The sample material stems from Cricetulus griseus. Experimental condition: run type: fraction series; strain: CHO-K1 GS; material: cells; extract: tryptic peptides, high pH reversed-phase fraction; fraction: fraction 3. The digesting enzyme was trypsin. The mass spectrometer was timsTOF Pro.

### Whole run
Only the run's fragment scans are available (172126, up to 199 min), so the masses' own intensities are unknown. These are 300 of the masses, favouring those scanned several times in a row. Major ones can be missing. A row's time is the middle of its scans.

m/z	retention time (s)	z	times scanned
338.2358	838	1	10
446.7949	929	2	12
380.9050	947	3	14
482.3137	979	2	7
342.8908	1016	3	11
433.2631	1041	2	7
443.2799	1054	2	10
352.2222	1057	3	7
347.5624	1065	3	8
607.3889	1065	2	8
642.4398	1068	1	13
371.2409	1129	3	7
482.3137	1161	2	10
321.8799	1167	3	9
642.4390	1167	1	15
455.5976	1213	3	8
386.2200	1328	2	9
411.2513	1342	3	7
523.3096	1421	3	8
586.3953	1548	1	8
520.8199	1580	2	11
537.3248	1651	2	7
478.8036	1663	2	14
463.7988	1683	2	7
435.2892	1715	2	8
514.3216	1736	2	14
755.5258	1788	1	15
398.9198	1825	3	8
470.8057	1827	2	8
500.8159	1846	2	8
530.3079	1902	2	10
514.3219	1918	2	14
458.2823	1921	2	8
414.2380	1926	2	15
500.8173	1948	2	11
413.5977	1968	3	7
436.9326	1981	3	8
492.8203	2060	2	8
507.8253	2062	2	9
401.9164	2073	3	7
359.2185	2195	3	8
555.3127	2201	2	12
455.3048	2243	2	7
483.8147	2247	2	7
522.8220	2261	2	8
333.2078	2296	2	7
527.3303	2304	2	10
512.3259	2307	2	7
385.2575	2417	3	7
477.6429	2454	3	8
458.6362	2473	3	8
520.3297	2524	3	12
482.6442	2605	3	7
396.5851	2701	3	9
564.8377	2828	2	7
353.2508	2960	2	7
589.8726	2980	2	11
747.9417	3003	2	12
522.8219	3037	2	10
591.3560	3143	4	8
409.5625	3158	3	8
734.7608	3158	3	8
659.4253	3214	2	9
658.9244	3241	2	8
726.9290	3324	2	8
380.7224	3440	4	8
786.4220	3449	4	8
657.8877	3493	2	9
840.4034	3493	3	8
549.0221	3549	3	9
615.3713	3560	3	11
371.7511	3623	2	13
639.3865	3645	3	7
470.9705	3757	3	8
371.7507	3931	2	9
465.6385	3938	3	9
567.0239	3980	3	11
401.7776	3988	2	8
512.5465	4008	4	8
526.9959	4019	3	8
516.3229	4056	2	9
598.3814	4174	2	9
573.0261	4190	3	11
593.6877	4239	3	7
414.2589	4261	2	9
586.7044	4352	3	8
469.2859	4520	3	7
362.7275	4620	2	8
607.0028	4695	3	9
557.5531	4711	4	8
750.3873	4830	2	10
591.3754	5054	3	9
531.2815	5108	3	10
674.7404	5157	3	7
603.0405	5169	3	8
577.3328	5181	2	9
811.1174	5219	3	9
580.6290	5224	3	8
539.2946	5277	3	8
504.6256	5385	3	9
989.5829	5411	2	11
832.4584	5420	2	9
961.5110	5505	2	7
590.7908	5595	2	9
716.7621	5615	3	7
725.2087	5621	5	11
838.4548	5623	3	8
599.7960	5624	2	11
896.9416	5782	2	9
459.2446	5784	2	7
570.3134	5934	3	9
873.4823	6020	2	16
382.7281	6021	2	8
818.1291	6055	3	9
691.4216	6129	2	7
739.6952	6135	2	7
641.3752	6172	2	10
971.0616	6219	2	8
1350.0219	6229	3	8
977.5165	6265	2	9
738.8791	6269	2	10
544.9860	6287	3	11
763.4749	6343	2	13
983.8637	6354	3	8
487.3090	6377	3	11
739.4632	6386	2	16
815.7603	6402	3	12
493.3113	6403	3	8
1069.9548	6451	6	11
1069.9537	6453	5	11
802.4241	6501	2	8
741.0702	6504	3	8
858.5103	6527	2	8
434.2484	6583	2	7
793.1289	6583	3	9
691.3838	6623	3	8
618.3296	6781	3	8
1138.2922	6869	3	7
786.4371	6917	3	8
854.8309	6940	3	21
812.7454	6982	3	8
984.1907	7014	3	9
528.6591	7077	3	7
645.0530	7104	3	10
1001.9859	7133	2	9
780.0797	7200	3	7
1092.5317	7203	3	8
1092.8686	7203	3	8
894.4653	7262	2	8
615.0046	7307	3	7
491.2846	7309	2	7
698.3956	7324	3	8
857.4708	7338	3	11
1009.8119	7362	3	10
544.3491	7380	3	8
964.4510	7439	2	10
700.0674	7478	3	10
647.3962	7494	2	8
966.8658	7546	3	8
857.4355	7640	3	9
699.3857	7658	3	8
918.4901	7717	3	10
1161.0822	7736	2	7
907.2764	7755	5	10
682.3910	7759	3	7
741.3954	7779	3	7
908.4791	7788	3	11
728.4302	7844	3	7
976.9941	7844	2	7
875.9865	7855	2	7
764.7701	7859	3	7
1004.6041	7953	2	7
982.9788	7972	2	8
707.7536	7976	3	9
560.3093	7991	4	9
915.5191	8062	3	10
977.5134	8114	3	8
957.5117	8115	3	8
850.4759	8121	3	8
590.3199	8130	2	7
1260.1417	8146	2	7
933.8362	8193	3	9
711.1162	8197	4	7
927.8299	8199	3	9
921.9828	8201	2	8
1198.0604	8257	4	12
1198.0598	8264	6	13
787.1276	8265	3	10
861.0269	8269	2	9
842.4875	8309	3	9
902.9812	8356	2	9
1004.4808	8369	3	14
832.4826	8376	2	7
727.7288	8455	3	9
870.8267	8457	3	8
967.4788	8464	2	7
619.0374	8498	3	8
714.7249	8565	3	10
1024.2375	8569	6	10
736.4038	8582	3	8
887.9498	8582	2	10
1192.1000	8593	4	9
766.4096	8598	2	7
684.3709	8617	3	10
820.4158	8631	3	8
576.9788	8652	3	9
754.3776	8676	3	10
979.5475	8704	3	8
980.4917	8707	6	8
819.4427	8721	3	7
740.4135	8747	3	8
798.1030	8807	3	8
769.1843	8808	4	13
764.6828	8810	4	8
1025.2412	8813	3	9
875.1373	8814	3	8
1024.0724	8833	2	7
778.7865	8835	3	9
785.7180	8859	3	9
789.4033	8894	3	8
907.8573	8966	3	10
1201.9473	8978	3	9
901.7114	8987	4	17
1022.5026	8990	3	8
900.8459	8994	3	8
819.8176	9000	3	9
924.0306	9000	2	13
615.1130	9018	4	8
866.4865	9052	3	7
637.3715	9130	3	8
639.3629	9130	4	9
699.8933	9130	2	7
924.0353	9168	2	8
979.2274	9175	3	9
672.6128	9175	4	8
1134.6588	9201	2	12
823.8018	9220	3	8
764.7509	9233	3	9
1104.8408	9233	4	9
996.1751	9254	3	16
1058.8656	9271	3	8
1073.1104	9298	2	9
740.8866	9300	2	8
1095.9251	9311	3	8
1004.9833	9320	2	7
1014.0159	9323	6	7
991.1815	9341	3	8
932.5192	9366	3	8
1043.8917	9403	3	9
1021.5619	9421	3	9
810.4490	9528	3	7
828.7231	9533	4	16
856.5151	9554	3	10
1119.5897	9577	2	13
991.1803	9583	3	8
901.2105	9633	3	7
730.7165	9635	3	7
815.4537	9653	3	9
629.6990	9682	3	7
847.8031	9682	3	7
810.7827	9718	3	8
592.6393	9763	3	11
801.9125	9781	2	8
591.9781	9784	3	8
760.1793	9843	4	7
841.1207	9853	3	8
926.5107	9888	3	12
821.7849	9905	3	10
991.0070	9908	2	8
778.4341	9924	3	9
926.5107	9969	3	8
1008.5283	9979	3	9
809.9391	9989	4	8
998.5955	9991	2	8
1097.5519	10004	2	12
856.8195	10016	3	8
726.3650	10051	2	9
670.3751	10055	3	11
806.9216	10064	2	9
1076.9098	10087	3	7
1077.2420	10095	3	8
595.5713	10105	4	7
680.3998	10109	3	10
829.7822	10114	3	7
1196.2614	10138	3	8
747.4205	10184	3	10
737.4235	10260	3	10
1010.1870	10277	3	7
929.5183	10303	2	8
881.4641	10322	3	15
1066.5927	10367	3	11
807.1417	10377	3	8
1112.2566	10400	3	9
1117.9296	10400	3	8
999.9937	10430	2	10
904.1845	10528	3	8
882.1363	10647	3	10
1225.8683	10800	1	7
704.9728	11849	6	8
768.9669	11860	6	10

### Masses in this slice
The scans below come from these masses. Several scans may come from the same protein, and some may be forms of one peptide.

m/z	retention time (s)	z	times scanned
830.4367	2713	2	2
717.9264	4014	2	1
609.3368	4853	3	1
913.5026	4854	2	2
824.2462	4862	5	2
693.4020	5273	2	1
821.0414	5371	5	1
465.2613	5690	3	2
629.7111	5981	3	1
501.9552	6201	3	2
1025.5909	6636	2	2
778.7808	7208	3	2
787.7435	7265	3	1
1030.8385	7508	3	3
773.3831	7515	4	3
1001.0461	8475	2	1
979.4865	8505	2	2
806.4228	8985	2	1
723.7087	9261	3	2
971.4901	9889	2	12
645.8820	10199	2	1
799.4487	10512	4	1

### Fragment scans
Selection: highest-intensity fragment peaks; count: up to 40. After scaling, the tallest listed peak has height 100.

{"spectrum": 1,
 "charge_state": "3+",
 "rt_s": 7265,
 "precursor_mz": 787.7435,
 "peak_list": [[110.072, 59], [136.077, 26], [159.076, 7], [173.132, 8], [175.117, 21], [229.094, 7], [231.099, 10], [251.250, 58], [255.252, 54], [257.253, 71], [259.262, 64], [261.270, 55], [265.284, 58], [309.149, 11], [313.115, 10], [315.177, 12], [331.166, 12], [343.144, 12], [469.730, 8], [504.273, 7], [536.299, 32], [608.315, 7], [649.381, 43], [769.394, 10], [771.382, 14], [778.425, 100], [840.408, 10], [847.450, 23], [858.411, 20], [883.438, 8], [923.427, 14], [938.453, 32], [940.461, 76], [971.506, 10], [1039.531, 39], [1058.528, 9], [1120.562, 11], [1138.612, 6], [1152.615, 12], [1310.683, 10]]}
Annotated peaks:
175.117  y1 +R
504.273  y4 +TDL
769.394  y7 +GAH
883.438  y8 +N
940.461  y9 +G
1039.531  y10 +V
1152.615  y11 +L
1310.683  y13 +SA
536.299  b3 +(tmtpro)-SGS
649.381  b4 +L
778.425  b5 +E
938.453  b6 +C(cam)
923.427  y9-NH3
1120.562  b8-H2O
159.076  internal-SA
229.094  internal-GNG
110.072  imm(H)
Leading candidate: (tmtpro)-SGSLEC(cam)ISALVGNGAHTDLR
Confidence: confident
Other contenders: nothing close
Source protein: Ankyrin repeat domain-containing protein 10 isoform X1 (Ankrd10, A0A9J7J4B3)

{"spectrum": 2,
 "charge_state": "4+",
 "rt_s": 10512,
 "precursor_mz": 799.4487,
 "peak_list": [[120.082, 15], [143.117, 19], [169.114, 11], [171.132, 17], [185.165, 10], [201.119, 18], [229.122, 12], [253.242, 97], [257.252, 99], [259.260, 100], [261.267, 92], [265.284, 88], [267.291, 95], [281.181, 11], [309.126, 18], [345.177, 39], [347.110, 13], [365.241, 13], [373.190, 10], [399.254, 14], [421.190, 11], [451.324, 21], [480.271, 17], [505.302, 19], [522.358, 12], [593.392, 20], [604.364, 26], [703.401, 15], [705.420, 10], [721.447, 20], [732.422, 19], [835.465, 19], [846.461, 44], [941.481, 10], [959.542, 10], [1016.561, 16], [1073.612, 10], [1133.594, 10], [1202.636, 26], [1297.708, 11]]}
Annotated peaks:
451.324  y1 +K(tmtpro)
522.358  y2 +A
593.392  y3 +A
721.447  y4 +Q
505.302  b2 +(tmtpro)-AE
604.364  b3 +V
732.422  b4 +Q
846.461  b5 +N
959.542  b6 +L
1016.561  b7 +G
1073.612  b8 +G
1202.636  b9 +E
1297.708  b10-H2O
Leading candidate: (tmtpro)-AEVQNLGGELVVSGVDSAMSLIQAAK(tmtpro)
Confidence: fairly confident
Other contenders: nothing close
Source protein: Catenin alpha-1 (Ctnna1, G3HEY9)

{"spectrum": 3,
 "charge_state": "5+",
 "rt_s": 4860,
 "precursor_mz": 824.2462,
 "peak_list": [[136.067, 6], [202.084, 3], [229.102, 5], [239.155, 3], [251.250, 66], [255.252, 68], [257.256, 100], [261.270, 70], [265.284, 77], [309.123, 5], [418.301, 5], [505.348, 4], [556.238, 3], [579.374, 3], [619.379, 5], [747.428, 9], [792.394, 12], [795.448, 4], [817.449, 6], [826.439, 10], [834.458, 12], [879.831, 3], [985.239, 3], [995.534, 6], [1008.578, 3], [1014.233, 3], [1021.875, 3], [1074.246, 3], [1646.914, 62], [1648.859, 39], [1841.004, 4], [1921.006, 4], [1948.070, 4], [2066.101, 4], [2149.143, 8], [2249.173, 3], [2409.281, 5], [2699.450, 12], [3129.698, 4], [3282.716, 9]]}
Annotated peaks:
579.374  y2 +QK(tmtpro)
795.448  y4 +TD
2066.101  y14
418.301  b1 +(tmtpro)-L
619.379  b3 +SN
747.428  b4 +Q
834.458  b5 +S
Leading candidate: (tmtpro)-LSNQSPM(ox)SPEK(tmtpro)EVESK(tmtpro)PGEPGGQTDQK(tmtpro)
Confidence: fairly confident
Other contenders: nothing close
Source protein: Trans-Golgi network integral membrane protein 2 (Tgoln2, A0A9J7GGY1)

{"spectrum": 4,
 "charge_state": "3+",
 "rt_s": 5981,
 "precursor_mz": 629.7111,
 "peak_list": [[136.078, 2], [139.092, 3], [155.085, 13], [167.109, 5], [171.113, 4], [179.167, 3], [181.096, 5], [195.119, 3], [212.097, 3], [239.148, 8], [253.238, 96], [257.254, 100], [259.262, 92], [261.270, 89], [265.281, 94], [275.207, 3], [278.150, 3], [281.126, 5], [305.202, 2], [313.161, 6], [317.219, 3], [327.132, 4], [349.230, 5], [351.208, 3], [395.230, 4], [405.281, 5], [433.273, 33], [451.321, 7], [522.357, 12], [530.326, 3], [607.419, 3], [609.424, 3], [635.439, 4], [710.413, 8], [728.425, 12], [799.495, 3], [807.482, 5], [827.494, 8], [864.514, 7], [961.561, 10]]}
Annotated peaks:
451.321  y1 +K(tmtpro)
522.357  y2 +A
635.439  y3 +L
807.482  y5 +GD
864.514  y6 +G
961.561  y7 +P
433.273  b1 +(tmtpro)-Q
530.326  b2 +P
728.425  b4 +PT
827.494  b5 +V
710.413  b4-H2O
405.281  a1
799.495  a5
Leading candidate: (tmtpro)-QPPTVVPGGDLAK(tmtpro)
Confidence: confident
Other contenders: nothing close
Source protein: Tubulin alpha-1A chain (TUBA1A, P68362) (or a close relative)

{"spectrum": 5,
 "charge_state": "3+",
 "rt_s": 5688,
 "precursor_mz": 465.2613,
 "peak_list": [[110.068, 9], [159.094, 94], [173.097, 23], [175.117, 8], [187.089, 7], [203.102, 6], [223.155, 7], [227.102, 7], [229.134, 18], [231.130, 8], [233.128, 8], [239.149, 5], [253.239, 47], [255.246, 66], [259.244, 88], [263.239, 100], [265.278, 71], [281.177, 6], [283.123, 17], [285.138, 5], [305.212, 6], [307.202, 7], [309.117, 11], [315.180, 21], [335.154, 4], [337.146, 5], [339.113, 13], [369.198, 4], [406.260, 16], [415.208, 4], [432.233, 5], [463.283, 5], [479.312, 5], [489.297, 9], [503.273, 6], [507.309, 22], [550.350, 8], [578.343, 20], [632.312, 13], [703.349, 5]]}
Annotated peaks:
175.117  y1 +R
432.233  y3 +WA
503.273  y4 +A
632.312  y5 +E
703.349  y6 +A
406.260  b1 +(tmtpro)-T
507.309  b2 +T
578.343  b3 +A
415.208  y3-NH3
489.297  b2-H2O
479.312  a2
550.350  a3
305.212  tag ion
Leading candidate: (tmtpro)-TTAIAEAWAR
Confidence: confident
Other contenders: nothing close
Source protein: Tubulin alpha-1A chain (TUBA1A, P68362) (or a close relative)

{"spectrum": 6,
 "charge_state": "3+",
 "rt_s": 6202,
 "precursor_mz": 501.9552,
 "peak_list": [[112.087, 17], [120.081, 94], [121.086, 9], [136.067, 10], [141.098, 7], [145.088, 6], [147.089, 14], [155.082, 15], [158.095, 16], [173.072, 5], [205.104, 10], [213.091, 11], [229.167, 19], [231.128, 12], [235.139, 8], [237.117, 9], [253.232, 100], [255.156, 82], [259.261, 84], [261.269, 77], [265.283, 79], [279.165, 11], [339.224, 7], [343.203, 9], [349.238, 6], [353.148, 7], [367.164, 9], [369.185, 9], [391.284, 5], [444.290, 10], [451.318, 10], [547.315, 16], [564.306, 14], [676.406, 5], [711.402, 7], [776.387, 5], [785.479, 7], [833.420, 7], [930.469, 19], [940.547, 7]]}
Annotated peaks:
564.306  y4
776.387  y6 +PD
833.420  y7 +G
930.469  y8 +P
940.547  b6
158.095  y1-NH3
112.087  imm(R-NH3)
120.081  imm(F)
121.086  imm(F) M+1
Leading candidate: (tmtpro)-RLPGPDELFR
Confidence: fairly confident
Other contenders: nothing close
Source protein: RIKEN cDNA 2410004B18 gene (A0A8C2QIQ8)

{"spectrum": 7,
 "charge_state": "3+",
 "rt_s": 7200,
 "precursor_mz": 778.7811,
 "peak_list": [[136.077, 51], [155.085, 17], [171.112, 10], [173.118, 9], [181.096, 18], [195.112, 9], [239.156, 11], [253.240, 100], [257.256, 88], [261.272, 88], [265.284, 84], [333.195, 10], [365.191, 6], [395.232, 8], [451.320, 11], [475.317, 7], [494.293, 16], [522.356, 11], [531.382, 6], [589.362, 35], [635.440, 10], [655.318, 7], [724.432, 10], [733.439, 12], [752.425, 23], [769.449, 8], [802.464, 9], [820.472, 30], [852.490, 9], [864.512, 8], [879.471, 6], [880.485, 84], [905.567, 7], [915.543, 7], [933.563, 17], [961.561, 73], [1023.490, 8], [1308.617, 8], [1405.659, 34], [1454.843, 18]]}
Against scan 4, this peptide measures about 447.21 Da heavier. Shared peaks include that scan's y1, y2, y3, y6 and y7. Shifted by that mass: that scan's b1 to 880.485 (b5 here).
Annotated peaks:
451.320  y1 +K(tmtpro)
522.356  y2 +A
635.440  y3 +L
864.512  y6 +GGD
961.561  y7 +P
1454.843  y12
475.317  b2 +(tmtpro)-GI
589.362  b3 +N
752.425  b4 +Y
880.485  b5 +Q
733.439  y4-NH3
724.432  a4
852.490  a5
494.293  internal-PPTVV
136.077  imm(Y)
Leading candidate: (tmtpro)-GINYQPPTVVPGGDLAK(tmtpro)
Confidence: confident
Other contenders: nothing close
Source protein: Tubulin alpha-1A chain (TUBA1A, P68362) (or a close relative)

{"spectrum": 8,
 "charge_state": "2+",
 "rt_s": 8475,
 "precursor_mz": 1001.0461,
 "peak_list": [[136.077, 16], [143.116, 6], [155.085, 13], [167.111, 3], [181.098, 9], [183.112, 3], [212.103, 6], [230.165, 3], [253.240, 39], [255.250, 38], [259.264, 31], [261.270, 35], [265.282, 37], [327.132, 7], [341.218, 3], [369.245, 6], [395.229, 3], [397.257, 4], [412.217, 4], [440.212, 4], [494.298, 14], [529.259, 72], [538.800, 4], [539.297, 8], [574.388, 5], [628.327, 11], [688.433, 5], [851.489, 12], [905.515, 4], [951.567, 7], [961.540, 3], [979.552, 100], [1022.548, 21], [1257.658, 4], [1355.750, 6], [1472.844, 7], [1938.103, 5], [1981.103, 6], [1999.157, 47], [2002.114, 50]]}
Annotated peaks:
529.259  y6
628.327  y7 +V
1022.548  y11
574.388  b3 +(tmtpro)-VGI
688.433  b4 +N
851.489  b5 +Y
979.552  b6 +Q
1472.844  b11
961.540  b6-H2O
1257.658  b9-NH3
1355.750  b10-H2O
212.103  internal-PGG
327.132  internal-PGGD
395.229  internal-PPTV
440.212  internal-PGGDL
494.298  internal-PPTVV
136.077  imm(Y)
Leading candidate: (tmtpro)-VGINYQPPTVVPGGDLA
Confidence: fairly confident
Other contenders: nothing close
Source protein: Tubulin alpha-1A chain (TUBA1A, P68362) (or a close relative)

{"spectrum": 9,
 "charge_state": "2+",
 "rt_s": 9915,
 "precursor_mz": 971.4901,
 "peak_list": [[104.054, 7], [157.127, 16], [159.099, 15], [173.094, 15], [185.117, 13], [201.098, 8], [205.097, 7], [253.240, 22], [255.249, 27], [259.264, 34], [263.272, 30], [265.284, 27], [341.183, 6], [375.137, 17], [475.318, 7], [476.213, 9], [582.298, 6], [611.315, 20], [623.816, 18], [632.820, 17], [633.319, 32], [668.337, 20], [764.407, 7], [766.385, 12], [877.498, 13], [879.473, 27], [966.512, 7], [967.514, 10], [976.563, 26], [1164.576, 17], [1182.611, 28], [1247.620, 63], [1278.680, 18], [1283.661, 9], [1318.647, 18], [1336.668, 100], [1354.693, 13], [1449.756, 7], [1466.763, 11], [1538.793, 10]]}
Annotated peaks:
205.097  y1 +W
476.213  y4 +AEA
475.318  b2 +(tmtpro)-AV
766.385  b4 +C(cam)M
879.473  b5 +L
966.512  b6 +S
1466.763  b11
1164.576  b8-NH3
104.054  imm(M)
Leading candidate: (tmtpro)-AVC(cam)MLSNTTAIAEAW
Confidence: fairly confident
Other contenders: nothing close
Source protein: Tubulin alpha-1A chain (TUBA1A, P68362) (or a close relative)

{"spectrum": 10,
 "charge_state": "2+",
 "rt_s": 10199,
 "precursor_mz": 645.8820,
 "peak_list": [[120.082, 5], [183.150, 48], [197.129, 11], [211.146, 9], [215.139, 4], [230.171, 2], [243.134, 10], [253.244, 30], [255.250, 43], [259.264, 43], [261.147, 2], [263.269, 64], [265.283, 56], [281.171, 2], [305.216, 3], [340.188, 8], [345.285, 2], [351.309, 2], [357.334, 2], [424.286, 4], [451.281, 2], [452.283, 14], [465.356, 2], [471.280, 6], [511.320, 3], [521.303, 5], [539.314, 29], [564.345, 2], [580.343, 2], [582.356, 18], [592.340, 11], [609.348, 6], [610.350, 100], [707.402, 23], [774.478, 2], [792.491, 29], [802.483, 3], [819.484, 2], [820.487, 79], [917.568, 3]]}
Annotated peaks: -
Leading candidate: not identified

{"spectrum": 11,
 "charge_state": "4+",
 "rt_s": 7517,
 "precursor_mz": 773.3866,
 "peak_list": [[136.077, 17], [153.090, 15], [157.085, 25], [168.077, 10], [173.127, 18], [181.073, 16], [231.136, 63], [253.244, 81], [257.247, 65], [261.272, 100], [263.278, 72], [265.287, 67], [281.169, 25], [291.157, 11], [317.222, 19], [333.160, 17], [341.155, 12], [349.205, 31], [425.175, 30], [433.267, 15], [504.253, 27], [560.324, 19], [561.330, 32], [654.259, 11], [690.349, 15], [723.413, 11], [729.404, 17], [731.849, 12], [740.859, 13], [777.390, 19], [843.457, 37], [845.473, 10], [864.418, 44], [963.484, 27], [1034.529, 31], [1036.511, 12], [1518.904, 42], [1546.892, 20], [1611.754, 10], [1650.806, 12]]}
Annotated peaks:
504.253  y5
690.349  y7 +SV
777.390  y8 +S
864.418  y9 +S
963.484  y10 +V
1034.529  y11 +A
433.267  b1 +(tmtpro)-Q
561.330  b2 +Q
843.457  b5 +PAN
Leading candidate: (tmtpro)-QQPANPNPDETVASTMAAVSSSVGSGQR
Confidence: fairly confident
Other contenders: nothing close
Source protein: Trans-Golgi network integral membrane protein 2 (Tgoln2, A0A9J7GGY1)

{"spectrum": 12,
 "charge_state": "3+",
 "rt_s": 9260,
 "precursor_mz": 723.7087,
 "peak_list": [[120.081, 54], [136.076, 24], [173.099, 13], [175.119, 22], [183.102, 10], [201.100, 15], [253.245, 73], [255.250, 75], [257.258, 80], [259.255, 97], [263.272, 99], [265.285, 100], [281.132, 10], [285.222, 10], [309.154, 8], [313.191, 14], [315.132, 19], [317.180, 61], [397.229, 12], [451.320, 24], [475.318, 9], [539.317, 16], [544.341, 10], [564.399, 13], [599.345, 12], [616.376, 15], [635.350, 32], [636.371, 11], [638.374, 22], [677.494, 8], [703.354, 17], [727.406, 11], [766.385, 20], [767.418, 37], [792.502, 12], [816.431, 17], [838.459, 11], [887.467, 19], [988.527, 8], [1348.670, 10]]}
Compared with scan 9, the neutral mass is about 227.14 Da heavier. Recurring here: scan 9's b2 and b4. Shifted by that mass: that scan's y4 to 703.354 (y6 here).
Annotated peaks:
175.119  y1 +R
703.354  y6
816.431  y7 +I
887.467  y8 +A
988.527  y9 +T
475.318  b2 +(tmtpro)-AV
635.350  b3 +C(cam)
766.385  b4 +M
Leading candidate: (tmtpro)-AVC(cam)MLSNTTAIAEAWAR
Confidence: fairly confident
Other contenders: nothing close
Source protein: Tubulin alpha-1A chain (TUBA1A, P68362) (or a close relative)

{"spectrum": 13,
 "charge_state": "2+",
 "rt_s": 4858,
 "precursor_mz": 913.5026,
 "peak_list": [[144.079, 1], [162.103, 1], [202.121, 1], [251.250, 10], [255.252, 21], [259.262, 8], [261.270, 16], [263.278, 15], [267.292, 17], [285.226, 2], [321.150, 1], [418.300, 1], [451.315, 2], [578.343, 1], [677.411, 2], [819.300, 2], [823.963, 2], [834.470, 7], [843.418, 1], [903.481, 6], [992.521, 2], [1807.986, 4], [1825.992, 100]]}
Annotated peaks:
451.315  y1 +K(tmtpro)
677.411  y3 +PE
992.521  y6 +PMS
418.300  b1 +(tmtpro)-L
834.470  b5
1825.992  precursor
Leading candidate: (tmtpro)-LSNQSPMSPEK(tmtpro)
Confidence: fairly confident
Other contenders: nothing close
Source protein: Trans-Golgi network integral membrane protein 2 (Tgoln2, A0A9J7GGY1)

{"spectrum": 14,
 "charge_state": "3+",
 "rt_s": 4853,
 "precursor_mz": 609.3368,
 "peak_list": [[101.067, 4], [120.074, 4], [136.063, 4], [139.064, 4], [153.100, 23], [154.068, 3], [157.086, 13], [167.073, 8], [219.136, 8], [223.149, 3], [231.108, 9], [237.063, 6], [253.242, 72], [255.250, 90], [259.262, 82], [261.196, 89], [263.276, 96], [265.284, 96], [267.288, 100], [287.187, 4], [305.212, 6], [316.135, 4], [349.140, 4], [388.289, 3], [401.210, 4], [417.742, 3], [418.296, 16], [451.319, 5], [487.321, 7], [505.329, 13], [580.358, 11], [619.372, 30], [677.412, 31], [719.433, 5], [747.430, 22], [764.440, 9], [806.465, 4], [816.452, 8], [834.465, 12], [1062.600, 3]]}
Same neutral mass as scan 13, at another charge and at about the same time. The peaks in common include scan 13's b1, b5, y1 and y3.
Annotated peaks:
451.319  y1 +K(tmtpro)
580.358  y2 +E
677.412  y3 +P
764.440  y4 +S
418.296  b1 +(tmtpro)-L
505.329  b2 +S
619.372  b3 +N
747.430  b4 +Q
834.465  b5 +S
487.321  b2-H2O
816.452  b5-H2O
719.433  a4
806.465  a5
305.212  tag ion
Leading candidate: (tmtpro)-LSNQSPMSPEK(tmtpro)
Confidence: confident
Other contenders: nothing close
Source protein: Trans-Golgi network integral membrane protein 2 (Tgoln2, A0A9J7GGY1)

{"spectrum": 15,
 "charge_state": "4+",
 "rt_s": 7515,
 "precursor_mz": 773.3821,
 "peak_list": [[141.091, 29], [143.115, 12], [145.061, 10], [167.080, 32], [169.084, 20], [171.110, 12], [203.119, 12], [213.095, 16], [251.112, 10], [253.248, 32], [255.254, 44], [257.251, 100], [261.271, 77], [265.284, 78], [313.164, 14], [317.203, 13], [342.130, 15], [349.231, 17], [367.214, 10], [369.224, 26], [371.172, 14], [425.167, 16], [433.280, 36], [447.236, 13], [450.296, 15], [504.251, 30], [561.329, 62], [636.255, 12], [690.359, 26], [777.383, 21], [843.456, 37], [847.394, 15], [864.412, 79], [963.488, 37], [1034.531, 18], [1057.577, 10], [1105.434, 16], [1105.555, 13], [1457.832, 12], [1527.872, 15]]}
Same precursor as scan 11 and at about the same time. Recurring here: scan 11's b2, b5, y5, y7, y8, y9, y10 and y11.
Annotated peaks:
447.236  y4
504.251  y5 +G
690.359  y7 +SV
777.383  y8 +S
864.412  y9 +S
963.488  y10 +V
1034.531  y11 +A
1105.555  y12 +A
433.280  b1 +(tmtpro)-Q
561.329  b2 +Q
843.456  b5 +PAN
847.394  y9-NH3
342.130  internal-PDE
Leading candidate: (tmtpro)-QQPANPNPDETVASTMAAVSSSVGSGQR
Confidence: fairly confident
Other contenders: nothing close
Source protein: Trans-Golgi network integral membrane protein 2 (Tgoln2, A0A9J7GGY1)

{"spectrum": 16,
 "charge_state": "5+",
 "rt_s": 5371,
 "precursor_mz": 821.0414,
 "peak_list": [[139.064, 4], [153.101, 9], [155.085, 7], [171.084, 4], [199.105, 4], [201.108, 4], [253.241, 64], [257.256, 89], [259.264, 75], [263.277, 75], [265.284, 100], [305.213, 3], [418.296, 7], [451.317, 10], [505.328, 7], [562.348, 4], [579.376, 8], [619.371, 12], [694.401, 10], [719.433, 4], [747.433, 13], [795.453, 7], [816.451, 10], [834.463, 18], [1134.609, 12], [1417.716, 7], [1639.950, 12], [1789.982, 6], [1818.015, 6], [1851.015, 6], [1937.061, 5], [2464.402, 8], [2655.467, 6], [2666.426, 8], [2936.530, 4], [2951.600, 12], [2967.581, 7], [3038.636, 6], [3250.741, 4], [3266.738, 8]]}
Against scan 3, this peptide measures about 16.02 Da lighter. The peaks in common include that scan's b1, b3, b4, b5, y2 and y4.
Annotated peaks:
451.317  y1 +K(tmtpro)
579.376  y2 +Q
694.401  y3 +D
795.453  y4 +T
1134.609  y8
1417.716  y11 +PGE
418.296  b1 +(tmtpro)-L
505.328  b2 +S
619.371  b3 +N
747.433  b4 +Q
834.463  b5 +S
2967.581  b19
562.348  y2-NH3
3250.741  y22-NH3
816.451  b5-H2O
1789.982  b11-H2O
2666.426  b16-H2O
719.433  a4
305.213  tag ion
Leading candidate: (tmtpro)-LSNQSPMSPEK(tmtpro)EVESK(tmtpro)PGEPGGQTDQK(tmtpro)
Confidence: fairly confident
Other contenders: nothing close
Source protein: Trans-Golgi network integral membrane protein 2 (Tgoln2, A0A9J7GGY1)

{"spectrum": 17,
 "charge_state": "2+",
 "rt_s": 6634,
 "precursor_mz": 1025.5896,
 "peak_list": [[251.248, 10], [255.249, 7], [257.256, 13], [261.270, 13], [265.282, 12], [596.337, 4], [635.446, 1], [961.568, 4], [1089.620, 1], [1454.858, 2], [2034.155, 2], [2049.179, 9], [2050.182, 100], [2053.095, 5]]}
Compared with scan 4, this peptide measures about 163.05 Da heavier. Recurring here: scan 4's y3 and y7. Moved by the same mass: that scan's b1 to 596.337 (b2 here).
Annotated peaks:
635.446  y3 +LAK(tmtpro)
961.568  y7
1454.858  y12
596.337  b2 +(tmtpro)-YQ
1089.620  b7
2050.182  precursor
Leading candidate: (tmtpro)-YQPPTVVPGGDLAK(tmtpro)
Confidence: tentative
Other contenders: nothing close
Source protein: Tubulin alpha-1A chain (TUBA1A, P68362) (or a close relative), if the peptide is right

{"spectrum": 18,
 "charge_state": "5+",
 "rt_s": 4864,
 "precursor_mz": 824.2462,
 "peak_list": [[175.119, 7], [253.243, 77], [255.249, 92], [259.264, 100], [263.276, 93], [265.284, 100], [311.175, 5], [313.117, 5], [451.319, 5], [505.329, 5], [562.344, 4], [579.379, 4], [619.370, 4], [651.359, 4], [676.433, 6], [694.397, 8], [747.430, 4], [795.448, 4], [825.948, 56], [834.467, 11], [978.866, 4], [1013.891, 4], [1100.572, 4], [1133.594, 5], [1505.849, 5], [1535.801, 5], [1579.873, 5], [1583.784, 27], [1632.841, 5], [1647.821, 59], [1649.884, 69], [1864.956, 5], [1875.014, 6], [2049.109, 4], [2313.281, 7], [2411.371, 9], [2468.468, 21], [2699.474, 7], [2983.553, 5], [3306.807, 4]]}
Same precursor as scan 3 and at about the same time. The peaks in common include that scan's b3, b4, b5, y2 and y4.
Annotated peaks:
451.319  y1 +K(tmtpro)
579.379  y2 +Q
694.397  y3 +D
795.448  y4 +T
1013.891  y20+++
505.329  b2 +(tmtpro)-LS
619.370  b3 +N
747.430  b4 +Q
834.467  b5 +S
2983.553  b19
562.344  y2-NH3
2049.109  y14-NH3
Leading candidate: (tmtpro)-LSNQSPM(ox)SPEK(tmtpro)EVESK(tmtpro)PGEPGGQTDQK(tmtpro)
Confidence: fairly confident
Other contenders: nothing close
Source protein: Trans-Golgi network integral membrane protein 2 (Tgoln2, A0A9J7GGY1)

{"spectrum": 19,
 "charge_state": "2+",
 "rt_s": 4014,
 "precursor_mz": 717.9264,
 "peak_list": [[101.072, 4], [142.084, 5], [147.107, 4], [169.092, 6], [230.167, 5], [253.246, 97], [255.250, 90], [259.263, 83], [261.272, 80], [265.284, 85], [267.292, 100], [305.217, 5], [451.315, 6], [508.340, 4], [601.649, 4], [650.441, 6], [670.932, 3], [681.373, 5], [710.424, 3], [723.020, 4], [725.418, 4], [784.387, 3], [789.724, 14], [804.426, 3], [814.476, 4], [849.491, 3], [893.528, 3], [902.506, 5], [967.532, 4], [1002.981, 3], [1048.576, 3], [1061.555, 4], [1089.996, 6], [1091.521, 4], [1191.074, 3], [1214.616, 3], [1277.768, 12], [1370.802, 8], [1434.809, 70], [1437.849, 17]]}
Annotated peaks: -
Leading candidate: no confident match

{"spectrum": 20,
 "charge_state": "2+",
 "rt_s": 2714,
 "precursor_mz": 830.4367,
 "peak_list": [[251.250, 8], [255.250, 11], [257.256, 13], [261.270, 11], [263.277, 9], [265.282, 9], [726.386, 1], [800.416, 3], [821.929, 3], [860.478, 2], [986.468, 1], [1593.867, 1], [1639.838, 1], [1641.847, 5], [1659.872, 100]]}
Annotated peaks:
800.416  y8
986.468  y10 +GE
860.478  b5
821.929  precursor-NH3++
1659.872  precursor
Leading candidate: (tmtpro)-QQLGEPGGQTGQR
Confidence: tentative
Other contenders: nothing close
Source protein: Trans-Golgi network integral membrane protein 2 (Tgoln2, A0A9J7GGY1), if the peptide is right

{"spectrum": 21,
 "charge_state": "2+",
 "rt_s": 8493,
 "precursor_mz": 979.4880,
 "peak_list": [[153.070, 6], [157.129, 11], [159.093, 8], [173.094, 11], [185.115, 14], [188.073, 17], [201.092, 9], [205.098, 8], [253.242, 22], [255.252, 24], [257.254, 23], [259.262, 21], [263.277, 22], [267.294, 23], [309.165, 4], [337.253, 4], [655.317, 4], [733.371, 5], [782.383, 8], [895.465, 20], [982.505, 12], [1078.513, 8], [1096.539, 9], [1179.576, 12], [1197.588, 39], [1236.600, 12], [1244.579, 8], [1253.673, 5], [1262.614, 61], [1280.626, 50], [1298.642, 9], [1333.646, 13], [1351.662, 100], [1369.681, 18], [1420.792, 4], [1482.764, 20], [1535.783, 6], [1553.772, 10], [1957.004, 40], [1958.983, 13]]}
Compared with scan 9, the neutral mass is about 16.00 Da heavier. The peaks in common include scan 9's y1. Shifted by that mass: scan 9's b4 to 782.383, b5 to 895.465, b6 to 982.505, b11 to 1482.764.
Annotated peaks:
205.098  y1 +W
782.383  b4
895.465  b5 +L
982.505  b6 +S
1096.539  b7 +N
1197.588  b8 +T
1298.642  b9 +T
1369.681  b10 +A
1482.764  b11 +I
1553.772  b12 +A
1078.513  b7-H2O
1179.576  b8-H2O
1280.626  b9-H2O
1351.662  b10-H2O
1535.783  b12-H2O
159.093  imm(W)
Leading candidate: (tmtpro)-AVC(cam)M(ox)LSNTTAIAEAW
Confidence: confident
Other contenders: nothing close
Source protein: Tubulin alpha-1A chain (TUBA1A, P68362) (or a close relative)

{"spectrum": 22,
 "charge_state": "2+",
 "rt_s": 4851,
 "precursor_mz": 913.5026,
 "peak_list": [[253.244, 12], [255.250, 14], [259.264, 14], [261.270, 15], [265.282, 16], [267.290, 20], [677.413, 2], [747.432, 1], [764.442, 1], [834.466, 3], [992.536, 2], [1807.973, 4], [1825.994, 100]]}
Same precursor as scan 13 and at about the same time. The peaks in common include that scan's b5, y3 and y6.
Annotated peaks:
677.413  y3 +PEK(tmtpro)
764.442  y4 +S
992.536  y6 +PM
747.432  b4
834.466  b5 +S
1825.994  precursor
Leading candidate: (tmtpro)-LSNQSPMSPEK(tmtpro)
Confidence: fairly confident
Other contenders: nothing close
Source protein: Trans-Golgi network integral membrane protein 2 (Tgoln2, A0A9J7GGY1)

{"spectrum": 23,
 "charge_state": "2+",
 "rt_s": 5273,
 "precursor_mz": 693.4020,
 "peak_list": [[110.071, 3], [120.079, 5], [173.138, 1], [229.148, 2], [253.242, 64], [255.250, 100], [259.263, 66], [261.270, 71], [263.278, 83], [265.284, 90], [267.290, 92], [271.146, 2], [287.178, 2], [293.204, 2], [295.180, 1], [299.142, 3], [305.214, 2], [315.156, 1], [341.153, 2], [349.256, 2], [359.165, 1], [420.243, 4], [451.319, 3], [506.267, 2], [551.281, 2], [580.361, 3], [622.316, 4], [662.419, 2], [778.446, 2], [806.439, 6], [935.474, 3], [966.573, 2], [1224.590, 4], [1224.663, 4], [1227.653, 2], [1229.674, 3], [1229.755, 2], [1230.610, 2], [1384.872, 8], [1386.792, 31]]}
Annotated peaks:
451.319  y1 +K(tmtpro)
580.361  y2 +E
420.243  b1 +(tmtpro)-D
551.281  b2 +M
622.316  b3 +A
806.439  b5 +AL
935.474  b6 +E
778.446  a5
305.214  tag ion
Leading candidate: (tmtpro)-DMAALEK(tmtpro)
Confidence: tentative
Other contenders: nothing close
Source protein: Tubulin alpha-1A chain (TUBA1A, P68362) (or a close relative), if the peptide is right

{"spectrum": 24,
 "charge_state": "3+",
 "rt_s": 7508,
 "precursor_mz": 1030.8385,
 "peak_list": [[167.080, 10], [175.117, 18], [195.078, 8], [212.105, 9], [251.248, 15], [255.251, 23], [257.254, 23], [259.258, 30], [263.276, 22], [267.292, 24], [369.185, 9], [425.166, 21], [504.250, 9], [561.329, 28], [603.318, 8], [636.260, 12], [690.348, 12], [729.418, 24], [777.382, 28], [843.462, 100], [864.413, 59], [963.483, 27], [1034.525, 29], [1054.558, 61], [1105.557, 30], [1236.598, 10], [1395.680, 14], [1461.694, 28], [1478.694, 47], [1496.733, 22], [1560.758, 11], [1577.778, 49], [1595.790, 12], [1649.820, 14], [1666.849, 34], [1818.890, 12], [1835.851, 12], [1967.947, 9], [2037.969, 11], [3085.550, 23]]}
Same neutral mass as scan 15, at another charge and at about the same time. Shared peaks include scan 15's b5, y5, y7, y8, y9, y10, y11 and y12.
Annotated peaks:
175.117  y1 +R
504.250  y5
603.318  y6 +V
690.348  y7 +S
777.382  y8 +S
864.413  y9 +S
963.483  y10 +V
1034.525  y11 +A
1105.557  y12 +A
1236.598  y13 +M
561.329  b2 +(tmtpro)-QQ
729.418  b4 +PA
843.462  b5 +N
1054.558  b7 +PN
1395.680  b10 +PDE
1496.733  b11 +T
1595.790  b12 +V
1577.778  b12-H2O
1649.820  b13-NH3
1967.947  b16-H2O
Leading candidate: (tmtpro)-QQPANPNPDETVASTMAAVSSSVGSGQR
Confidence: confident
Other contenders: nothing close
Source protein: Trans-Golgi network integral membrane protein 2 (Tgoln2, A0A9J7GGY1)

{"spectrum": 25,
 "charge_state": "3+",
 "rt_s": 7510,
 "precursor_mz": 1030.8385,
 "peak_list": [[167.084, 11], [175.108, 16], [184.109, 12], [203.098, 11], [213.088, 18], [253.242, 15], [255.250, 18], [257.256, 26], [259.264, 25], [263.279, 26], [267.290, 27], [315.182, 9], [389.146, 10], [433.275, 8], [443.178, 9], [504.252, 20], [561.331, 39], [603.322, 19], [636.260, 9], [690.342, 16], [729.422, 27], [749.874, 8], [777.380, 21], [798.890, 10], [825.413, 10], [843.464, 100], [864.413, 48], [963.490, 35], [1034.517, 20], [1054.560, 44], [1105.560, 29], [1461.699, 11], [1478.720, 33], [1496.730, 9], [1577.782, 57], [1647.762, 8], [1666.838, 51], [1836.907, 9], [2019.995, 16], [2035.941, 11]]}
Same precursor as scan 24 and at about the same time. Recurring here: scan 24's b11, y5, y6, y8, y9, y10, y11 and y12.
Annotated peaks:
504.252  y5
603.322  y6 +V
777.380  y8 +SS
864.413  y9 +S
963.490  y10 +V
1034.517  y11 +A
1105.560  y12 +A
433.275  b1 +(tmtpro)-Q
561.331  b2 +Q
729.422  b4 +PA
843.464  b5 +N
1054.560  b7 +PN
1496.730  b11
1666.838  b13 +VA
1478.720  b11-H2O
1577.782  b12-H2O
1836.907  b15-H2O
213.088  internal-PD
443.178  internal-PDET
Leading candidate: (tmtpro)-QQPANPNPDETVASTMAAVSSSVGSGQR
Confidence: confident
Other contenders: nothing close
Source protein: Trans-Golgi network integral membrane protein 2 (Tgoln2, A0A9J7GGY1)

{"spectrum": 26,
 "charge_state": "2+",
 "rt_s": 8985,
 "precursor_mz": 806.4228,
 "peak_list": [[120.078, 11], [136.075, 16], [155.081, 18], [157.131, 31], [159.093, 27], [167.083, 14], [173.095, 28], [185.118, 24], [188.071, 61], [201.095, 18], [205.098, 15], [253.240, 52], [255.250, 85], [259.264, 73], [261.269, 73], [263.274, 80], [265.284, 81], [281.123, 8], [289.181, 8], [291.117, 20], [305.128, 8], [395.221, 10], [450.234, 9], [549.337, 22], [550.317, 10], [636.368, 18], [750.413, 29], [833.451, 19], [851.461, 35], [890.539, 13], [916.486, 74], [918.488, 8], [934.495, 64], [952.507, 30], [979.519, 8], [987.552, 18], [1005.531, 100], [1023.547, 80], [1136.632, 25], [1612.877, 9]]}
Compared with scan 9, this peptide measures about 330.13 Da lighter. Recurring here: that scan's y1. Moved by the same mass: that scan's b5 to 549.337 (b2 here), b6 to 636.368 (b3 here), b11 to 1136.632 (b8 here).
Annotated peaks:
205.098  y1 +W
549.337  b2 +(tmtpro)-ML
636.368  b3 +S
750.413  b4 +N
851.461  b5 +T
952.507  b6 +T
1023.547  b7 +A
1136.632  b8 +I
833.451  b5-H2O
934.495  b6-H2O
1005.531  b7-H2O
159.093  imm(W)
Leading candidate: (tmtpro)-MLSNTTAIAEAW
Confidence: confident
Other contenders: nothing close
Source protein: Tubulin alpha-1A chain (TUBA1A, P68362) (or a close relative)

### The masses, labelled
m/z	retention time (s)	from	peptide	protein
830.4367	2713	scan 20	(tmtpro)-QQLGEPGGQTGQR (uncertain)	Tgoln2, if the peptide is right
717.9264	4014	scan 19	unknown	-
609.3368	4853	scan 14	(tmtpro)-LSNQSPMSPEK(tmtpro)	Tgoln2
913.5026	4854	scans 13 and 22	(tmtpro)-LSNQSPMSPEK(tmtpro)	Tgoln2
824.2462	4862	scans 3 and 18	(tmtpro)-LSNQSPM(ox)SPEK(tmtpro)EVESK(tmtpro)PGEPGGQTDQK(tmtpro)	Tgoln2
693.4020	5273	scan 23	(tmtpro)-DMAALEK(tmtpro) (uncertain)	TUBA1A (or a close relative), if the peptide is right
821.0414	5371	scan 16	(tmtpro)-LSNQSPMSPEK(tmtpro)EVESK(tmtpro)PGEPGGQTDQK(tmtpro)	Tgoln2
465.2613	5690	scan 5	(tmtpro)-TTAIAEAWAR	TUBA1A (or a close relative)
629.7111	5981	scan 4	(tmtpro)-QPPTVVPGGDLAK(tmtpro)	TUBA1A (or a close relative)
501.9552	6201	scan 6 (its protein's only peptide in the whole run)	(tmtpro)-RLPGPDELFR	RIKEN cDNA 2410004B18 gene (A0A8C2QIQ8) (rests on one peptide)
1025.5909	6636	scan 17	(tmtpro)-YQPPTVVPGGDLAK(tmtpro) (uncertain)	TUBA1A (or a close relative), if the peptide is right
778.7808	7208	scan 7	(tmtpro)-GINYQPPTVVPGGDLAK(tmtpro)	TUBA1A (or a close relative)
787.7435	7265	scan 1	(tmtpro)-SGSLEC(cam)ISALVGNGAHTDLR	Ankrd10
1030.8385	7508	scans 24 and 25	(tmtpro)-QQPANPNPDETVASTMAAVSSSVGSGQR	Tgoln2
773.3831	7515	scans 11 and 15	(tmtpro)-QQPANPNPDETVASTMAAVSSSVGSGQR	Tgoln2
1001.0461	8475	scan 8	(tmtpro)-VGINYQPPTVVPGGDLA	TUBA1A (or a close relative)
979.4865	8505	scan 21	(tmtpro)-AVC(cam)M(ox)LSNTTAIAEAW	TUBA1A (or a close relative)
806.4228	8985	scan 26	(tmtpro)-MLSNTTAIAEAW	TUBA1A (or a close relative)
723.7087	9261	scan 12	(tmtpro)-AVC(cam)MLSNTTAIAEAWAR	TUBA1A (or a close relative)
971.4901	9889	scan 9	(tmtpro)-AVC(cam)MLSNTTAIAEAW	TUBA1A (or a close relative)
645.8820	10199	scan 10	unknown	-
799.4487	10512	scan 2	(tmtpro)-AEVQNLGGELVVSGVDSAMSLIQAAK(tmtpro)	Ctnna1

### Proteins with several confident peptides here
- Scans 3, 11, 13, 14, 15, 16, 18, 22, 24 and 25: 3 peptides of Trans-Golgi network integral membrane protein 2 (Tgoln2, A0A9J7GGY1). These scans cover residues 186-212 and 369-396 of its 624 residues. Scan 20 may belong here too.
- Scans 4, 5, 7, 8, 9, 12, 21 and 26: 7 peptides of Tubulin alpha-1A chain (TUBA1A, P68362). These scans cover residues 353-370 and 374-390 of its 451 residues. Each could also come from a close relative. Scans 17 and 23 may belong here too.